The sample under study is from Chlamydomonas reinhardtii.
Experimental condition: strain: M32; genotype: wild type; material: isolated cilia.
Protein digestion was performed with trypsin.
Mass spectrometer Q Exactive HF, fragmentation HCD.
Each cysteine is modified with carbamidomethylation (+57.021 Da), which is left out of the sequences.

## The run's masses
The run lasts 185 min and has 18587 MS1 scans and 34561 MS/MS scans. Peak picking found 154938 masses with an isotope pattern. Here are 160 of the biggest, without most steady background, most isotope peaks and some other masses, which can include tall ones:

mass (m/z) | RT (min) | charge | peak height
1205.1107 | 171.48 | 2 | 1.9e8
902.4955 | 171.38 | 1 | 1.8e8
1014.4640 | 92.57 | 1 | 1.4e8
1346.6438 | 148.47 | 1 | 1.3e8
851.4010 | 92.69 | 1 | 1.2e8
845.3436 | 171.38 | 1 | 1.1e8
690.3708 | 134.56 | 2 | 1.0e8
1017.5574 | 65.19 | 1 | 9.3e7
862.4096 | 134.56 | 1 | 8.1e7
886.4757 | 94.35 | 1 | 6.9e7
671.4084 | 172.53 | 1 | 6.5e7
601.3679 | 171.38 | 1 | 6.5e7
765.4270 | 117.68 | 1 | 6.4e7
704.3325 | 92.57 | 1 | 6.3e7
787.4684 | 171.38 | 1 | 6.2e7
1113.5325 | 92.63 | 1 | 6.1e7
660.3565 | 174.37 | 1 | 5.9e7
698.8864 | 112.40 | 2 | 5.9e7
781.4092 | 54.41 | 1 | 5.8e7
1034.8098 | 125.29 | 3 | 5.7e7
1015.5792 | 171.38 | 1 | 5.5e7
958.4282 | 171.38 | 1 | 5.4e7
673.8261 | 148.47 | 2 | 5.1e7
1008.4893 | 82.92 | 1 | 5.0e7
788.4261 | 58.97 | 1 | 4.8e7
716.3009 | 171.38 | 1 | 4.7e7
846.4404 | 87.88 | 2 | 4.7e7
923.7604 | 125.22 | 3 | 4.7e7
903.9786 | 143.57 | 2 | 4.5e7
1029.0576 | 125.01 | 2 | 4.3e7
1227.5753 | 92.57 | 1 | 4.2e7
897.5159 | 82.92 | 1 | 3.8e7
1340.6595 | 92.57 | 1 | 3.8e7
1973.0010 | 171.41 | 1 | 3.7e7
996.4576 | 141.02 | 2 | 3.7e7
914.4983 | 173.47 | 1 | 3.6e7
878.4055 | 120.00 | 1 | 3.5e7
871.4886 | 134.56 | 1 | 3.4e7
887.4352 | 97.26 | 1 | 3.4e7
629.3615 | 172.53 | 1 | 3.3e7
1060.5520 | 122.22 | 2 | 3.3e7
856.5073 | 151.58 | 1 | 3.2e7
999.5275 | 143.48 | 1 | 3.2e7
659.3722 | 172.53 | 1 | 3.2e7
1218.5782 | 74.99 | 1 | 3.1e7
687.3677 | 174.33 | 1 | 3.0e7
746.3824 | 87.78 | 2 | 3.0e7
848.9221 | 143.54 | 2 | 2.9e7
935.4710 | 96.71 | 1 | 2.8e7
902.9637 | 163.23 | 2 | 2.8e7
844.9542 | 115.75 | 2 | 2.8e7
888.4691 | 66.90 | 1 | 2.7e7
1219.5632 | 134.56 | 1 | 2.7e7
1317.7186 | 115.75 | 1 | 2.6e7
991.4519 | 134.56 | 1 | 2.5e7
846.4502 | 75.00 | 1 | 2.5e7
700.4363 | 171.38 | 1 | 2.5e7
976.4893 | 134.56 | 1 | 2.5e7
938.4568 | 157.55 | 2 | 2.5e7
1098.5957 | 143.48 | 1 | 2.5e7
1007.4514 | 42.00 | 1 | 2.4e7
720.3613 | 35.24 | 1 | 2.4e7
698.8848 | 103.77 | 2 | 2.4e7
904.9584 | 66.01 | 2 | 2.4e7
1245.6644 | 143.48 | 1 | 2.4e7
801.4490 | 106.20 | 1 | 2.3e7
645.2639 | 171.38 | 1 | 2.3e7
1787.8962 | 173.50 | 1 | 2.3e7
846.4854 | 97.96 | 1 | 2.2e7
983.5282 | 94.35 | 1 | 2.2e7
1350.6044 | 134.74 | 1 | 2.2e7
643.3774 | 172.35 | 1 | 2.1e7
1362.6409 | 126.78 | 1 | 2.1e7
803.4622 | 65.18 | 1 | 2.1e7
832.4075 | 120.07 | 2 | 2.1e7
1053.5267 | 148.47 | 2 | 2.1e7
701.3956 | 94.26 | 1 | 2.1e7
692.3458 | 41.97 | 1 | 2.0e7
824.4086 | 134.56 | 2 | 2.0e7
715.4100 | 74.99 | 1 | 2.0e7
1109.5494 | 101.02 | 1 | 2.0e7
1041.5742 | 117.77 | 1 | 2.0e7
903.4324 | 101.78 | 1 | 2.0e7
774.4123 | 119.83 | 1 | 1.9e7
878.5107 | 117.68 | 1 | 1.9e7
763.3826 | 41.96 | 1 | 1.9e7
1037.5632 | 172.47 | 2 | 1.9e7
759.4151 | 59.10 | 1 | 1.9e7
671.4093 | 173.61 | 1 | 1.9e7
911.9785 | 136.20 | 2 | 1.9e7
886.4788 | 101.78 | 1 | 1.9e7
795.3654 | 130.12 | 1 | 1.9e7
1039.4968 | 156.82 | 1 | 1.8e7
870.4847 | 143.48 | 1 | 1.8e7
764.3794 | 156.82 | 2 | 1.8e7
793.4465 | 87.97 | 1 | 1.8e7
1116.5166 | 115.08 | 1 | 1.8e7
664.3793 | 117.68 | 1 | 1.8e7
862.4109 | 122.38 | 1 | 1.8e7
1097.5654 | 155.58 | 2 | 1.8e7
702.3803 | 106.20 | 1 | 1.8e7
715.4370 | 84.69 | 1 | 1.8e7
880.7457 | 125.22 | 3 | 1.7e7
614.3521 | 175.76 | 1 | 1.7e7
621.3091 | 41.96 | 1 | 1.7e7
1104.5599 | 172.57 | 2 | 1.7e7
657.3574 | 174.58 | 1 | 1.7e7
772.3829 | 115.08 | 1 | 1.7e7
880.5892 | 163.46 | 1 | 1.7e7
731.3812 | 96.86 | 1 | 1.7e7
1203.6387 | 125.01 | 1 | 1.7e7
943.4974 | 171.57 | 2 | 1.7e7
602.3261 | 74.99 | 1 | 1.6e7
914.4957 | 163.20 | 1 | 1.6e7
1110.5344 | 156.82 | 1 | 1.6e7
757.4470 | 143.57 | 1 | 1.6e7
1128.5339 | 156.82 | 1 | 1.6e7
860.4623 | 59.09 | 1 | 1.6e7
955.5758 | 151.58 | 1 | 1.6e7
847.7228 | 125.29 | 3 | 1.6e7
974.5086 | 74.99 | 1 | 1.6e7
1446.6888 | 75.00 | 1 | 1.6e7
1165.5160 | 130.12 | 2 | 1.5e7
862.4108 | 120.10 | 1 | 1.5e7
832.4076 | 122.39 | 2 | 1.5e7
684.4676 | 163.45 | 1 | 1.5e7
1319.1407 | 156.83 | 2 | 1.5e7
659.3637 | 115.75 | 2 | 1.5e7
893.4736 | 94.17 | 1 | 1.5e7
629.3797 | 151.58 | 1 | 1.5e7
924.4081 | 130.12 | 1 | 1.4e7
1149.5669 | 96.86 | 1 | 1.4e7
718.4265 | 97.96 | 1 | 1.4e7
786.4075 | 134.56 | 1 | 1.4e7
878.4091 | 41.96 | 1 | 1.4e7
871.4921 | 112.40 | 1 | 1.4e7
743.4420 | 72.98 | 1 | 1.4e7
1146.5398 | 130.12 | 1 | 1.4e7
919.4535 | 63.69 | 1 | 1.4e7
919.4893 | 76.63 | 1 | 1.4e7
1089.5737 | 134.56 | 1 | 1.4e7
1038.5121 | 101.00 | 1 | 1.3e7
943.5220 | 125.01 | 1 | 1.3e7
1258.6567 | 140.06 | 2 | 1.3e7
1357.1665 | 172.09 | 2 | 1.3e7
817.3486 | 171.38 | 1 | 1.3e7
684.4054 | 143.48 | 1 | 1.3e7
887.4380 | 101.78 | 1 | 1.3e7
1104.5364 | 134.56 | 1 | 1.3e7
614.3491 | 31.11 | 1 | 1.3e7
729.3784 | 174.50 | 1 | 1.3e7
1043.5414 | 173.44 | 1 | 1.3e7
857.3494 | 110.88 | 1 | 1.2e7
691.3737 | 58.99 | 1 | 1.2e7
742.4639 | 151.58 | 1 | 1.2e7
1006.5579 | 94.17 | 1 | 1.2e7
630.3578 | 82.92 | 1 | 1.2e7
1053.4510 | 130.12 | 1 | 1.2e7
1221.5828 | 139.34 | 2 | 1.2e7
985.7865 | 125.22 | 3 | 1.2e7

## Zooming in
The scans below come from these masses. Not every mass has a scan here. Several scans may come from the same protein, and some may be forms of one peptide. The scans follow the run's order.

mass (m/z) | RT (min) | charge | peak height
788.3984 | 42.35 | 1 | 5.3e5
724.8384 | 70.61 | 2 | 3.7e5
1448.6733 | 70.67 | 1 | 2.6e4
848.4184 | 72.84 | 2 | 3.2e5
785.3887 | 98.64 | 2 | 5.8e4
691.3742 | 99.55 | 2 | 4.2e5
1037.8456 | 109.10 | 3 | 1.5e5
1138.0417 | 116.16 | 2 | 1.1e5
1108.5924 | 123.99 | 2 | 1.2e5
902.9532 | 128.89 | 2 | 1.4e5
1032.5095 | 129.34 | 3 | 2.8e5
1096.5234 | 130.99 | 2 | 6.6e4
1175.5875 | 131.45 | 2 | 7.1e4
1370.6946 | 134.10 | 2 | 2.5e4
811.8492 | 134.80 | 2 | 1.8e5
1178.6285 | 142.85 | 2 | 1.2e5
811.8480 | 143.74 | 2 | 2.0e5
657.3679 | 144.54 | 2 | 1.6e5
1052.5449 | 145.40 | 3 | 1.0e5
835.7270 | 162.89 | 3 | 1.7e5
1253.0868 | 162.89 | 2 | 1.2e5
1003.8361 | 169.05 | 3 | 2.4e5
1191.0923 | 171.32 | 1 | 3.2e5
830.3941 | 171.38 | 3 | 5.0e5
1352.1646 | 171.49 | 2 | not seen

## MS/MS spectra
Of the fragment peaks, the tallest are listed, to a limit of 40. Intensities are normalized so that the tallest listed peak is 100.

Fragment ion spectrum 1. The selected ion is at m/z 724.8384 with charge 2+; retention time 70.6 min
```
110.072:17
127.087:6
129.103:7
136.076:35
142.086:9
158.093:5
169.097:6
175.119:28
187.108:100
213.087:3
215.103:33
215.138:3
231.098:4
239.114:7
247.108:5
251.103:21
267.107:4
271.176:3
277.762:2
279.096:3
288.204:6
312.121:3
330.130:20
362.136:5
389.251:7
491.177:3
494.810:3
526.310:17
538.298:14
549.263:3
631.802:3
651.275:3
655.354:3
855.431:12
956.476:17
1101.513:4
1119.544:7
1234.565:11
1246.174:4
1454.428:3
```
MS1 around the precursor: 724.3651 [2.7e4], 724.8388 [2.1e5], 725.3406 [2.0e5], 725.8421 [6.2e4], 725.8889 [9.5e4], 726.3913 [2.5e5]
Assigned peaks: 175.12 = y1 +R | 288.20 = y2 +I | 389.25 = y3 +T | 526.31 = y4 +H | 655.35 = y5 +E | 855.43 = y7 +EA | 956.48 = y8 +T | 1119.54 = y9 +Y | 1234.57 = y10 +D | 215.10 = b2 +DV | 330.13 = b3 +D | 158.09 = y1-17 | 271.18 = y2-17 | 312.12 = b3-18 | 187.11 = a2 | 213.09 = int TE-18 | 215.14 = int TI | 231.10 = int TE | 239.11 = int HT | 251.10 = int DY-28 | 267.11 = int EH | 279.10 = int DY | 110.07 = Imm-H | 136.08 = Imm-Y
Plausible peptides:
  DVDYTEAEHTIR - 99%

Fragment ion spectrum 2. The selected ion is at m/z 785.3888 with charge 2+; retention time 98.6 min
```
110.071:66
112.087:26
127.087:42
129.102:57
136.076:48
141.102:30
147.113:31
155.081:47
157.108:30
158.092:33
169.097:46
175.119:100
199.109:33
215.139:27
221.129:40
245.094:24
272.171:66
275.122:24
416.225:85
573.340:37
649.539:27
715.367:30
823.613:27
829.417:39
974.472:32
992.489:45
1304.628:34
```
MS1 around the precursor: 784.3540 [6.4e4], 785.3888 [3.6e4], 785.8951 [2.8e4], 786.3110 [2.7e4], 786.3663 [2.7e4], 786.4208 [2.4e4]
Assigned peaks: 175.12 = y1 +R | 272.17 = y2 +P | 416.23 = y4 +SG | 715.37 = y7 +LAD | 829.42 = y8 +N | 992.49 = y9 +Y | 1304.63 = y13 | 169.10 = b2 +PA | 157.11 = y1-18 | 158.09 = y1-17 | 974.47 = y9-18 | 141.10 = a2 | 127.09 = int PG-28 | 155.08 = int PG | 112.09 = Imm-R-17 | 136.08 = Imm-Y
Plausible peptides:
  PAPGPGTYNLADSGPR - 99%

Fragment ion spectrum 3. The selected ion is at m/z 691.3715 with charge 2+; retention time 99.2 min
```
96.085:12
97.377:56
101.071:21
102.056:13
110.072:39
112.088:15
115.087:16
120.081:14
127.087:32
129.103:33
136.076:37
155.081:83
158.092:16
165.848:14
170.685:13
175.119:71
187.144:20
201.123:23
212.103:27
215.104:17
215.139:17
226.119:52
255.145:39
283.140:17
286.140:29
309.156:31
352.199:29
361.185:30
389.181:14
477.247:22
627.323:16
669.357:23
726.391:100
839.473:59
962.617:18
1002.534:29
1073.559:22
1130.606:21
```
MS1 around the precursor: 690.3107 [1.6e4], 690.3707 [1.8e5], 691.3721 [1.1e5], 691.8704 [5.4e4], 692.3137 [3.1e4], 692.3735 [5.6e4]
Assigned peaks: 175.12 = y1 +R | 669.36 = y7 | 726.39 = y8 +G | 839.47 = y9 +L | 1002.53 = y10 +Y | 1073.56 = y11 +A | 1130.61 = y12 +G | 155.08 = b2 +PG | 309.16 = b4 +PG | 158.09 = y1-17 | 127.09 = a2 | 212.10 = int GPG | 226.12 = int PGA | 283.14 = int GPGA | 389.18 = int PGAY | 112.09 = Imm-R-17 | 136.08 = Imm-Y
Plausible peptides:
  PGPGAYLGPGSGPVR - 99%

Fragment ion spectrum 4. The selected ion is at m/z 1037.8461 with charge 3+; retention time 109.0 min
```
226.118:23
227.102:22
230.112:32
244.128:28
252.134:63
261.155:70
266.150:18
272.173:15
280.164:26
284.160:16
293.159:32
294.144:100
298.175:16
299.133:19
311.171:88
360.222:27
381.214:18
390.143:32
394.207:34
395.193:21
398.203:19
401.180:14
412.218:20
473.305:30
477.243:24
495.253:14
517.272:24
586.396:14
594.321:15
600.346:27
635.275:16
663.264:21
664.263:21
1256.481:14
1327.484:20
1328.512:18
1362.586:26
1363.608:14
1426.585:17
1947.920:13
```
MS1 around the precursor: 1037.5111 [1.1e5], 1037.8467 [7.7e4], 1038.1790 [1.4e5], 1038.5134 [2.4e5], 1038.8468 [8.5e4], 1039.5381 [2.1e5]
Assigned peaks: 261.16 = y2 +NK | 360.22 = y3 +V | 473.31 = y4 +L | 586.40 = y5 +I | 311.17 = b3 +NPV | 412.22 = b4 +T | 244.13 = y2-17 | 293.16 = b3-18 | 294.14 = b3-17 | 394.21 = b4-18 | 395.19 = b4-17 | 495.25 = b5-18 | 594.32 = b6-18 | 227.10 = int PE | 230.11 = int TQ | 280.16 = int PVT-18 | 298.18 = int PVT | 390.14 = int TQC | 401.18 = int ANTN
Plausible peptides:
  NPVTTVTQCVPEM[+15.9949]SEHEANTNAVILVNK - 60%

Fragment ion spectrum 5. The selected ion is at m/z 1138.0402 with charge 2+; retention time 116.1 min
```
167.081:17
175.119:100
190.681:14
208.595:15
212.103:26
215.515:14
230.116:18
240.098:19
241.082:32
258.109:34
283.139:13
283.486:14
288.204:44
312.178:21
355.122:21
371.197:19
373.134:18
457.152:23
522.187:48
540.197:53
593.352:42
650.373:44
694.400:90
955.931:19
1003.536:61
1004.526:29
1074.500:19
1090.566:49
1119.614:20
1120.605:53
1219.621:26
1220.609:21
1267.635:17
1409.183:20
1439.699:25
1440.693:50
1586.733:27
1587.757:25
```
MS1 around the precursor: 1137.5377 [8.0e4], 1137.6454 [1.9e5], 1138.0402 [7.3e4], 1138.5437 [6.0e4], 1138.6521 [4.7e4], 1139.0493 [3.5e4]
Assigned peaks: 175.12 = y1 +R | 312.18 = y2 +H | 593.35 = y5 +PAL | 694.40 = y6 +T | 1003.54 = y9 +PPD | 1090.57 = y10 +S | 1219.62 = y11 +E | 1439.70 = y13 +GY | 258.11 = b2 +QE | 373.13 = b3 +D | 240.10 = b2-18 | 241.08 = b2-17 | 355.12 = b3-18 | 457.15 = b4-17 | 230.12 = a2 | 1440.69 = y13 M+1
Plausible peptides:
  QEDTTLFGYESPPDTPALHR isolated at M+1 - 99%

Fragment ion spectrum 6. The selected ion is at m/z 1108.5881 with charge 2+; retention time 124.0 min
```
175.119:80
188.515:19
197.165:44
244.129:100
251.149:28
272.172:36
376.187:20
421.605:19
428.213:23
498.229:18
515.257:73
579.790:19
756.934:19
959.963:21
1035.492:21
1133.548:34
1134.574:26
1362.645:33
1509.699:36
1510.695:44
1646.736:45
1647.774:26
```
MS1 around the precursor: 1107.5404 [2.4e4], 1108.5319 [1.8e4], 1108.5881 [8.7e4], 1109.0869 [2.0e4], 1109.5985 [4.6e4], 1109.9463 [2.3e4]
Assigned peaks: 175.12 = y1 +R | 515.26 = y4 +PQD | 1133.55 = y9 | 1362.65 = y11 +ND | 1509.70 = y12 +F | 1646.74 = y13 +H | 498.23 = y4-17 | 251.15 = int LH | 1510.70 = y12 M+1
Plausible peptides:
  KLTILHFNDVYNIEPQDR isolated at M+1 - 90%

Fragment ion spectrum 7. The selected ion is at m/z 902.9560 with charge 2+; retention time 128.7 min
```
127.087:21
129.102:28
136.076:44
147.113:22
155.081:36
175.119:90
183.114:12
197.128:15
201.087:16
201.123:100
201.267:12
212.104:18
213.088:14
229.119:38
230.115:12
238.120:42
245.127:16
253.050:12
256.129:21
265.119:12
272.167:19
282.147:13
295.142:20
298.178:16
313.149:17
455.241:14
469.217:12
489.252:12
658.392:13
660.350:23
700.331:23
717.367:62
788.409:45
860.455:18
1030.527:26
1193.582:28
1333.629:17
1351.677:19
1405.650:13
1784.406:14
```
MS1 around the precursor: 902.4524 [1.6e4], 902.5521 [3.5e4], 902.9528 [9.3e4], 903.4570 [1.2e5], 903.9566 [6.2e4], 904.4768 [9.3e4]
Assigned peaks: 175.12 = y1 +R | 660.35 = y6 | 717.37 = y7 +G | 788.41 = y8 +A | 1030.53 = y10 +EL | 1193.58 = y11 +Y | 1351.68 = y13 +GT | 229.12 = b2 +DI | 245.13 = y2-17 | 489.25 = y4-17 | 700.33 = y7-17 | 282.15 = b3-18 | 201.12 = a2 | 127.09 = int GP-28 | 155.08 = int GP | 212.10 = int GPG | 238.12 = int PGT-18 | 256.13 = int PGT | 265.12 = int TY | 313.15 = int GPGT | 136.08 = Imm-Y
Plausible peptides:
  DIAGPGTYELAGPGPFSR - 90%

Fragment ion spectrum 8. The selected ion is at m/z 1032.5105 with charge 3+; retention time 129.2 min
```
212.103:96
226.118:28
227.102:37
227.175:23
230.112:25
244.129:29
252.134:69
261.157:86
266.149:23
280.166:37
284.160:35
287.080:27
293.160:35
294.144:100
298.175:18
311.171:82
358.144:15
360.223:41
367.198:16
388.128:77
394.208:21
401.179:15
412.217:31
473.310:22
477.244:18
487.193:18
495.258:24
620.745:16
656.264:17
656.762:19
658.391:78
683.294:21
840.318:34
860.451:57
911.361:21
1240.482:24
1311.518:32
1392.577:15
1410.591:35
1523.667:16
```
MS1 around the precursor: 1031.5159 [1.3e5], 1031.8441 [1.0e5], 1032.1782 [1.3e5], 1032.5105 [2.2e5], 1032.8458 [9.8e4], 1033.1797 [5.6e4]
Assigned peaks: 261.16 = y2 +NK | 360.22 = y3 +V | 473.31 = y4 +L | 212.10 = b2 +NP | 311.17 = b3 +V | 412.22 = b4 +T | 244.13 = y2-17 | 293.16 = b3-18 | 294.14 = b3-17 | 394.21 = b4-18 | 495.26 = b5-18 | 280.17 = int PVT-18 | 298.18 = int PVT | 358.14 = int PEM | 401.18 = int ANTN
Plausible peptides:
  NPVTTVTQCVPEMSEHEANTNAVILVNK - 60%

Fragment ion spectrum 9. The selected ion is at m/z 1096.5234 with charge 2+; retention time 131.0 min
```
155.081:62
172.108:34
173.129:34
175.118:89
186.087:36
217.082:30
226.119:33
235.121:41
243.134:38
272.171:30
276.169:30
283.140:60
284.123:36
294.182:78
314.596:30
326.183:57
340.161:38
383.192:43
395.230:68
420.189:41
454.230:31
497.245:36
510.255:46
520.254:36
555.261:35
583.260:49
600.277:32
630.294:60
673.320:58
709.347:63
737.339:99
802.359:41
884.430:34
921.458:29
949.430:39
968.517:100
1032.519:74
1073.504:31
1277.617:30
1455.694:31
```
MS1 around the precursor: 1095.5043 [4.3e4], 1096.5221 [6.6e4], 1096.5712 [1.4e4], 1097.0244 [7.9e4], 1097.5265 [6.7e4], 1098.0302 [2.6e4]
Assigned peaks: 294.18 = y2 +FK | 395.23 = y3 +T | 510.26 = y4 +D | 673.32 = y5 +Y | 802.36 = y6 +E | 1073.50 = y9 +ASL | 1455.69 = y13 | 155.08 = b2 +PG | 600.28 = b6 | 737.34 = b7 +H | 949.43 = b9 +PD | 276.17 = y2-18 | 420.19 = b5-17 | 583.26 = b6-17 | 630.29 = b13-18(2+) | 283.14 = int PGQ | 284.12 = int PDA | 340.16 = int GPGQ | 383.19 = int PDAV | 454.23 = int PDAVA
Plausible peptides:
  PGPGQYHPDAVASLEYDTFK - 99%

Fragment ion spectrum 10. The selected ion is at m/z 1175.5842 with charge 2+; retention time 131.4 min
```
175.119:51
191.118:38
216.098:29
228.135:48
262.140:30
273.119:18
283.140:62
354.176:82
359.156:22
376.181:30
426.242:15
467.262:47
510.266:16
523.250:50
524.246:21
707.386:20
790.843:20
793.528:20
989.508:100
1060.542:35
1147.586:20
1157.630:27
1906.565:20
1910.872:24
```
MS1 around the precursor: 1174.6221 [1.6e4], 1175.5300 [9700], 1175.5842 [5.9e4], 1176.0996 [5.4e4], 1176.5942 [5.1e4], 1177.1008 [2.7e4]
Assigned peaks: 262.14 = y2 +DK | 376.18 = y3 +N | 523.25 = y4 +F | 989.51 = y9 | 1060.54 = y10 +A | 228.14 = b3 +GVA | 359.16 = y3-17 | 273.12 = int NTG | 283.14 = int PGQ | 354.18 = int APGQ | 467.26 = int PGQAI
Plausible peptides:
  GVAFSTNTGAPSSLAPGQAIFNDK - 90%

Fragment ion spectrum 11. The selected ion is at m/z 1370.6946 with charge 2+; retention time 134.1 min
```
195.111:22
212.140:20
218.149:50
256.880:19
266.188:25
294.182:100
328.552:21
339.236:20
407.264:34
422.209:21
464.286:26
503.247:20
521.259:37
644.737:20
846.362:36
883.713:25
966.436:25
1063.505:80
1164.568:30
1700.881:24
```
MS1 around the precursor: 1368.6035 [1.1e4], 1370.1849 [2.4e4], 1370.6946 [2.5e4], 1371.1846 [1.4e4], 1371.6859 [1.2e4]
Assigned peaks: 218.15 = y2 +AK | 521.26 = y5 +STD | 966.44 = y10 | 1063.51 = y11 +P | 1164.57 = y12 +T | 464.29 = b5 | 503.25 = y5-18 | 195.11 = int PP | 294.18 = int VPP | 407.26 = int PPVL
Plausible peptides:
  IGVPPVLGAGEGGEGLGDTPGPGAYSTDAK isolated at M+1 - 60%

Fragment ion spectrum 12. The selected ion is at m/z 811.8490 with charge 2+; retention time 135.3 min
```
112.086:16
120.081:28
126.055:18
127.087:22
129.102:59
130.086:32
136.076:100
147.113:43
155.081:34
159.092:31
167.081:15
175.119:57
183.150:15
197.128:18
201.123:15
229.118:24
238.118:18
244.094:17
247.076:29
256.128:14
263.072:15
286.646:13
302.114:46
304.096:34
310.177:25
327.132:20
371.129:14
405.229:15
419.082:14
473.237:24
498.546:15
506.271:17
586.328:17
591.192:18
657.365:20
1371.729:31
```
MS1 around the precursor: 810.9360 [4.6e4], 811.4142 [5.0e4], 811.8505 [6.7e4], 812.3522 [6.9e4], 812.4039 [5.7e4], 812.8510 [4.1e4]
Assigned peaks: 147.11 = y1 +K | 310.18 = y2 +Y | 473.24 = y3 +Y | 586.33 = y4 +L | 247.08 = b2 +MD | 304.10 = b3 +G | 129.10 = y1-18 | 130.09 = y1-17 | 244.09 = int DGA | 136.08 = Imm-Y | 159.09 = Imm-W
Plausible peptides:
  MDGAM[+15.9949]DVWDLYYK - 98%

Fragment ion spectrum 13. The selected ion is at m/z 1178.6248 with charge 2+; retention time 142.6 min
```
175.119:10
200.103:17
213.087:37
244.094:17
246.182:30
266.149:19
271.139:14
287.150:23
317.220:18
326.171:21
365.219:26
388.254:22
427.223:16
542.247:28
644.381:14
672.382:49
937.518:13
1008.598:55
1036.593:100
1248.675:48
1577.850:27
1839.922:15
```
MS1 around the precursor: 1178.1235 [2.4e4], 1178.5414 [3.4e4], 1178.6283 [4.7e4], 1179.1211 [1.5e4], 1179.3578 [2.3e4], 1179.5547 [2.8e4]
Assigned peaks: 246.18 = y2 +VK | 317.22 = y3 +A | 388.25 = y4 +A | 672.38 = b6 | 937.52 = b9 +PPA | 1036.59 = b10 +V | 1248.68 = b12 +PD | 1577.85 = b15 +LTD | 1839.92 = b17 +FD | 287.15 = b2-17 | 1008.60 = a10 | 200.10 = int GAA | 213.09 = int PD | 244.09 = int DGA | 266.15 = int APP | 271.14 = int GAAA | 326.17 = int PDL | 365.22 = int PPAV | 542.25 = int PDLTD
Plausible peptides:
  FRPVTAPPAVPDLTDFDGAAAVK isolated at M+1 - 90%

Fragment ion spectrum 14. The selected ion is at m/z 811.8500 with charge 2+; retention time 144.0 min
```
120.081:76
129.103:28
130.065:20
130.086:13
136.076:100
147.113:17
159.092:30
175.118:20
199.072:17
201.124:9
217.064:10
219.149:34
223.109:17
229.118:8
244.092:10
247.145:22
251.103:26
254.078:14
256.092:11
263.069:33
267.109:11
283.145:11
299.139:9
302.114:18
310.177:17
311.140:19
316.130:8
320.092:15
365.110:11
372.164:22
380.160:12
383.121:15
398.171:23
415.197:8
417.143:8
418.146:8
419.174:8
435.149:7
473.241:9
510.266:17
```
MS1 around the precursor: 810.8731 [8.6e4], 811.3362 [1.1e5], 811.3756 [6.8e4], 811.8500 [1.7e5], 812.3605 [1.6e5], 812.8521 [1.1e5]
Same precursor as scan 12, but 9 min later. A modification may sit on another residue here, which would move the fragments between the two sites. Shared peaks include that scan's y1, y2 and y3.
Assigned peaks: 147.11 = y1 +K | 310.18 = y2 +Y | 473.24 = y3 +Y | 263.07 = b2 +M[+15.9949]D | 320.09 = b3 +G | 129.10 = y1-18 | 130.09 = y1-17 | 199.07 = b2-64 | 256.09 = b3-64 | 244.09 = int DGA | 415.20 = int WDL | 136.08 = Imm-Y | 159.09 = Imm-W
Plausible peptides:
  M[+15.9949]DGAMDVWDLYYK - 85%

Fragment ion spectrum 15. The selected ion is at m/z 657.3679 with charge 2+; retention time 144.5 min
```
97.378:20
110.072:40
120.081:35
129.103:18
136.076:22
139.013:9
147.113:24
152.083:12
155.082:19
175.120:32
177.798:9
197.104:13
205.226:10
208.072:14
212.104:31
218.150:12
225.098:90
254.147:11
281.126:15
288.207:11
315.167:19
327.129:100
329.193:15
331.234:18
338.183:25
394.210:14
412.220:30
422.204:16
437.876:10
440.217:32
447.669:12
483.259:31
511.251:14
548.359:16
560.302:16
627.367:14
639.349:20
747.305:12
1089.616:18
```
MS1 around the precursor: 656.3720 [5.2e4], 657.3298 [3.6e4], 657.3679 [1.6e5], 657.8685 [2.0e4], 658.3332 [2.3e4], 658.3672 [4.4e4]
Assigned peaks: 175.12 = y1 +R | 288.21 = y2 +L | 548.36 = y4 +FL | 225.10 = b2 +SH | 338.18 = b3 +I | 197.10 = a2 | 110.07 = Imm-H | 120.08 = Imm-F
Plausible peptides:
  SHIEIADFLLR - 99%

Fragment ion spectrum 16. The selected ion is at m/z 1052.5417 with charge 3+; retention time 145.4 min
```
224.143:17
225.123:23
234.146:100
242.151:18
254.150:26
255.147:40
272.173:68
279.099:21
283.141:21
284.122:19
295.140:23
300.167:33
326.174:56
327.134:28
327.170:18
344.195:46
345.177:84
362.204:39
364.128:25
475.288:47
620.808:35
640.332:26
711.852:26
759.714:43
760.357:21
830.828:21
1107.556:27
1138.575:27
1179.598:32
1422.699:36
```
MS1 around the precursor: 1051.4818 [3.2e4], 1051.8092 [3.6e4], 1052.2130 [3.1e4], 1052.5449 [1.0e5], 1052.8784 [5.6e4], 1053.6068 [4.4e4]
Assigned peaks: 234.15 = y2 +SK | 362.20 = y3 +Q | 475.29 = y4 +L | 300.17 = b3 +KGN | 1179.60 = b12 | 1138.58 = b21(2+) | 344.20 = y3-18 | 345.18 = y3-17 | 283.14 = b3-17 | 272.17 = a3 | 242.15 = int LQ | 254.15 = int GPV | 279.10 = int YD | 326.17 = int PVE
Plausible peptides:
  KGNGPVEATPIDISHRDPIYDFAWLQSK isolated at M+1 - 60%

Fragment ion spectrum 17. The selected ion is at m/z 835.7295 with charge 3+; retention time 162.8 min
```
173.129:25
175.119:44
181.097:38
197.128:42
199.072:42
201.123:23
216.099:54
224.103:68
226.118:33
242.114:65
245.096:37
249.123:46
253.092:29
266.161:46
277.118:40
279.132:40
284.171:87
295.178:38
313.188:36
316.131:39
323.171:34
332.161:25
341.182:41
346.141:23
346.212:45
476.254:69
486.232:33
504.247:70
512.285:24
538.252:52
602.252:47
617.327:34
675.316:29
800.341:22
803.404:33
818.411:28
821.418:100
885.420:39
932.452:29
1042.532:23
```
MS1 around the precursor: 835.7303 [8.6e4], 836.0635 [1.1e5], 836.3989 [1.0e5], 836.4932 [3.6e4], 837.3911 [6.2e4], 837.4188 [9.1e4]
Assigned peaks: 284.17 = y2 +HK | 512.29 = y4 +LD | 885.42 = y7 +PM[+15.9949]E | 242.11 = b3 +PGS | 341.18 = b4 +V | 504.25 = b5 +Y | 617.33 = b6 +I | 803.40 = b7 +W | 932.45 = b8 +E | 266.16 = y2-18 | 821.42 = y7-64 | 224.10 = b3-18 | 323.17 = b4-18 | 486.23 = b5-18 | 313.19 = a4 | 476.25 = a5 | 602.25 = int PM[+15.9949]ELD
Plausible peptides:
  PGSVYIWEFESEPVPM[+15.9949]ELDHK - 90%

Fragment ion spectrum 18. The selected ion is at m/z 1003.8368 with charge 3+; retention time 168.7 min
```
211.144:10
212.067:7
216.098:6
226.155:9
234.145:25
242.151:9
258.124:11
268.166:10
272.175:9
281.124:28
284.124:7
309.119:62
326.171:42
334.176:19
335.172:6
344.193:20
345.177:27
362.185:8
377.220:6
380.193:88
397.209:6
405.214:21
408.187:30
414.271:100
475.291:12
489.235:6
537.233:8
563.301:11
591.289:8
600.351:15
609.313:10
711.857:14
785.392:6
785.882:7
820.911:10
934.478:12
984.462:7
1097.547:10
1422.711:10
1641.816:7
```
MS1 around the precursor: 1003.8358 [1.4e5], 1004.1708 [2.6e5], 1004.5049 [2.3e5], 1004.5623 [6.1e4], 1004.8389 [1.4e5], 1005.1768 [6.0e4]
Assigned peaks: 234.15 = y2 +SK | 475.29 = y4 +LQ | 212.07 = b3 +GN[-17.0265]G | 309.12 = b4 +P | 408.19 = b5 +V | 537.23 = b6 +E | 344.19 = y3-18 | 345.18 = y3-17 | 489.24 = y8-17(2+) | 281.12 = a4 | 380.19 = a5 | 326.17 = int PVE | 397.21 = int PVEA
Plausible peptides:
  GN[-17.0265]GPVEATPIDISHRDPIYDFAWLQSK - 35%

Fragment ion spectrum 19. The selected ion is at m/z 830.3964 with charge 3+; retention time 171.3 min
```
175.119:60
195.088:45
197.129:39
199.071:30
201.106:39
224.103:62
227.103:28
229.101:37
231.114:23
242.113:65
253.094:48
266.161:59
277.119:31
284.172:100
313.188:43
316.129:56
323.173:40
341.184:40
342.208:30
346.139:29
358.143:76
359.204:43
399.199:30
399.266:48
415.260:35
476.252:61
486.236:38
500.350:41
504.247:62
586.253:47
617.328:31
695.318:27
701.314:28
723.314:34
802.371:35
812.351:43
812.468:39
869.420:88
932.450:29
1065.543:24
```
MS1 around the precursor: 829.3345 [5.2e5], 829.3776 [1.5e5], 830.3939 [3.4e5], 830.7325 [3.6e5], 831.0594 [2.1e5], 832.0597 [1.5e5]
Relative to scan 17, the neutral mass is about 16.00 Da lighter. The peaks in common include that scan's b3, b4, b5, b6, b8 and y2. Moved by the same mass: that scan's y7 to 869.42.
Assigned peaks: 284.17 = y2 +HK | 399.20 = y3 +D | 869.42 = y7 | 1065.54 = y9 +PV | 242.11 = b3 +PGS | 341.18 = b4 +V | 504.25 = b5 +Y | 617.33 = b6 +I | 932.45 = b8 +WE | 266.16 = y2-18 | 224.10 = b3-18 | 323.17 = b4-18 | 486.24 = b5-18 | 313.19 = a4 | 476.25 = a5 | 358.14 = int PME | 586.25 = int PMELD | 723.31 = int PMELDH
Plausible peptides:
  PGSVYIWEFESEPVPMELDHK - 90%

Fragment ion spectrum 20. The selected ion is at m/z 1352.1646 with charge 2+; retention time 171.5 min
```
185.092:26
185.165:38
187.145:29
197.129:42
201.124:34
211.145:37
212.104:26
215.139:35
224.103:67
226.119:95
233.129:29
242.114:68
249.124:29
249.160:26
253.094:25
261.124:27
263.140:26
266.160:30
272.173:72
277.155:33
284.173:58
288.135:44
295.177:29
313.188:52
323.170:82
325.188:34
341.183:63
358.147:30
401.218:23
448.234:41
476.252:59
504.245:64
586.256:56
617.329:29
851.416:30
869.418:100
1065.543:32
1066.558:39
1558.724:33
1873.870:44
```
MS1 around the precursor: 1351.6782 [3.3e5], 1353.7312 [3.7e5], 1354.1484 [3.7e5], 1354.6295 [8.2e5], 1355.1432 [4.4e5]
Assigned peaks: 284.17 = y2 +HK | 869.42 = y7 | 1065.54 = y9 +PV | 266.16 = y2-18 | 851.42 = y7-18 | 185.17 = a2
Plausible peptides:
  IVPGSVYIWEFESEPVPMELDHK isolated at M+2 - 60%

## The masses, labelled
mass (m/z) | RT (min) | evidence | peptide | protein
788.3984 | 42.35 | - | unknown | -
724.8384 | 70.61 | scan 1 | DVDYTEAEHTIR | ODA6
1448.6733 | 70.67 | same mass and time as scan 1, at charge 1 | DVDYTEAEHTIR | ODA6
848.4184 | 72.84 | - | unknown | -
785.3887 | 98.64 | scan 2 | PAPGPGTYNLADSGPR | Uncharacterized protein (A0A2K3DFZ1)
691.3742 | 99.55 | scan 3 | PGPGAYLGPGSGPVR | Uncharacterized protein (A0A2K3DFZ1)
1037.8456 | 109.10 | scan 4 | NPVTTVTQCVPEM[+15.9949]SEHEANTNAVILVNK (uncertain) | ODA6, if the peptide is right
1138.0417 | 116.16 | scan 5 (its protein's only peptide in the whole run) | QEDTTLFGYESPPDTPALHR isolated at M+1 | Calponin-homology (CH) domain-containing protein (A0A2K3D8Z6) (rests on one peptide)
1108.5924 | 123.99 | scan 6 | KLTILHFNDVYNIEPQDR isolated at M+1 | 5'-nucleotidase (A0A2K3DXP6)
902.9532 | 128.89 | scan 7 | DIAGPGTYELAGPGPFSR | Uncharacterized protein (A0A2K3DFZ1)
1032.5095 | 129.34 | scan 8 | NPVTTVTQCVPEMSEHEANTNAVILVNK (uncertain) | ODA6, if the peptide is right
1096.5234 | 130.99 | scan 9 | PGPGQYHPDAVASLEYDTFK | Uncharacterized protein (A0A2K3DFZ1)
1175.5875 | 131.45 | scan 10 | GVAFSTNTGAPSSLAPGQAIFNDK | Uncharacterized protein (A8I471)
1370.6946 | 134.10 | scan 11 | IGVPPVLGAGEGGEGLGDTPGPGAYSTDAK isolated at M+1 (uncertain) | Uncharacterized protein (A0A2K3DFZ1), if the peptide is right
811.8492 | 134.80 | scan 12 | MDGAM[+15.9949]DVWDLYYK | ODA6
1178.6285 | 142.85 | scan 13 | FRPVTAPPAVPDLTDFDGAAAVK isolated at M+1 | Uncharacterized protein (A0A2K3DFZ1)
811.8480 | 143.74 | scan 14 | M[+15.9949]DGAMDVWDLYYK | ODA6
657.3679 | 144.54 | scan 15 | SHIEIADFLLR | Uncharacterized protein (A8I471)
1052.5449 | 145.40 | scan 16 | KGNGPVEATPIDISHRDPIYDFAWLQSK isolated at M+1 (uncertain) | ODA6, if the peptide is right
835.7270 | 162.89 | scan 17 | PGSVYIWEFESEPVPM[+15.9949]ELDHK | 5'-nucleotidase (A0A2K3DXP6)
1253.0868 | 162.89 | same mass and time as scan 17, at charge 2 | PGSVYIWEFESEPVPM[+15.9949]ELDHK | 5'-nucleotidase (A0A2K3DXP6)
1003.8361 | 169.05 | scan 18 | GN[-17.0265]GPVEATPIDISHRDPIYDFAWLQSK (only a guess) | ODA6, if the peptide is right
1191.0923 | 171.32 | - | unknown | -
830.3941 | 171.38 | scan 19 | PGSVYIWEFESEPVPMELDHK | 5'-nucleotidase (A0A2K3DXP6)
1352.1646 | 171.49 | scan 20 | IVPGSVYIWEFESEPVPMELDHK isolated at M+2 (uncertain) | 5'-nucleotidase (A0A2K3DXP6), if the peptide is right

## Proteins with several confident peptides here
- Scans 1, 12 and 14: 2 peptides of Dynein, 70 kDa intermediate chain, flagellar outer arm (ODA6, P27766). These scans cover residues 84-95 and 427-439 of its 567 residues. Scans 4, 8, 16 and 18 may belong here too.
- Scans 2, 3, 7, 9 and 13: 5 peptides of Uncharacterized protein (CHLRE_09g415650v5, A0A2K3DFZ1). These scans cover residues 182-199, 219-234, 378-397, 479-501 and 590-604 of its 613 residues. Scan 11 may belong here too.
- Scans 6, 17 and 19: 2 peptides of 5'-nucleotidase (CHLRE_03g180450v5, A0A2K3DXP6). These scans cover residues 80-97 and 484-504 of its 634 residues. Scan 20 may belong here too.
- Scans 10 and 15: 2 peptides of Uncharacterized protein (CHLRE_02g105300v5, A8I471). These scans cover residues 6-29 and 110-120 of its 191 residues.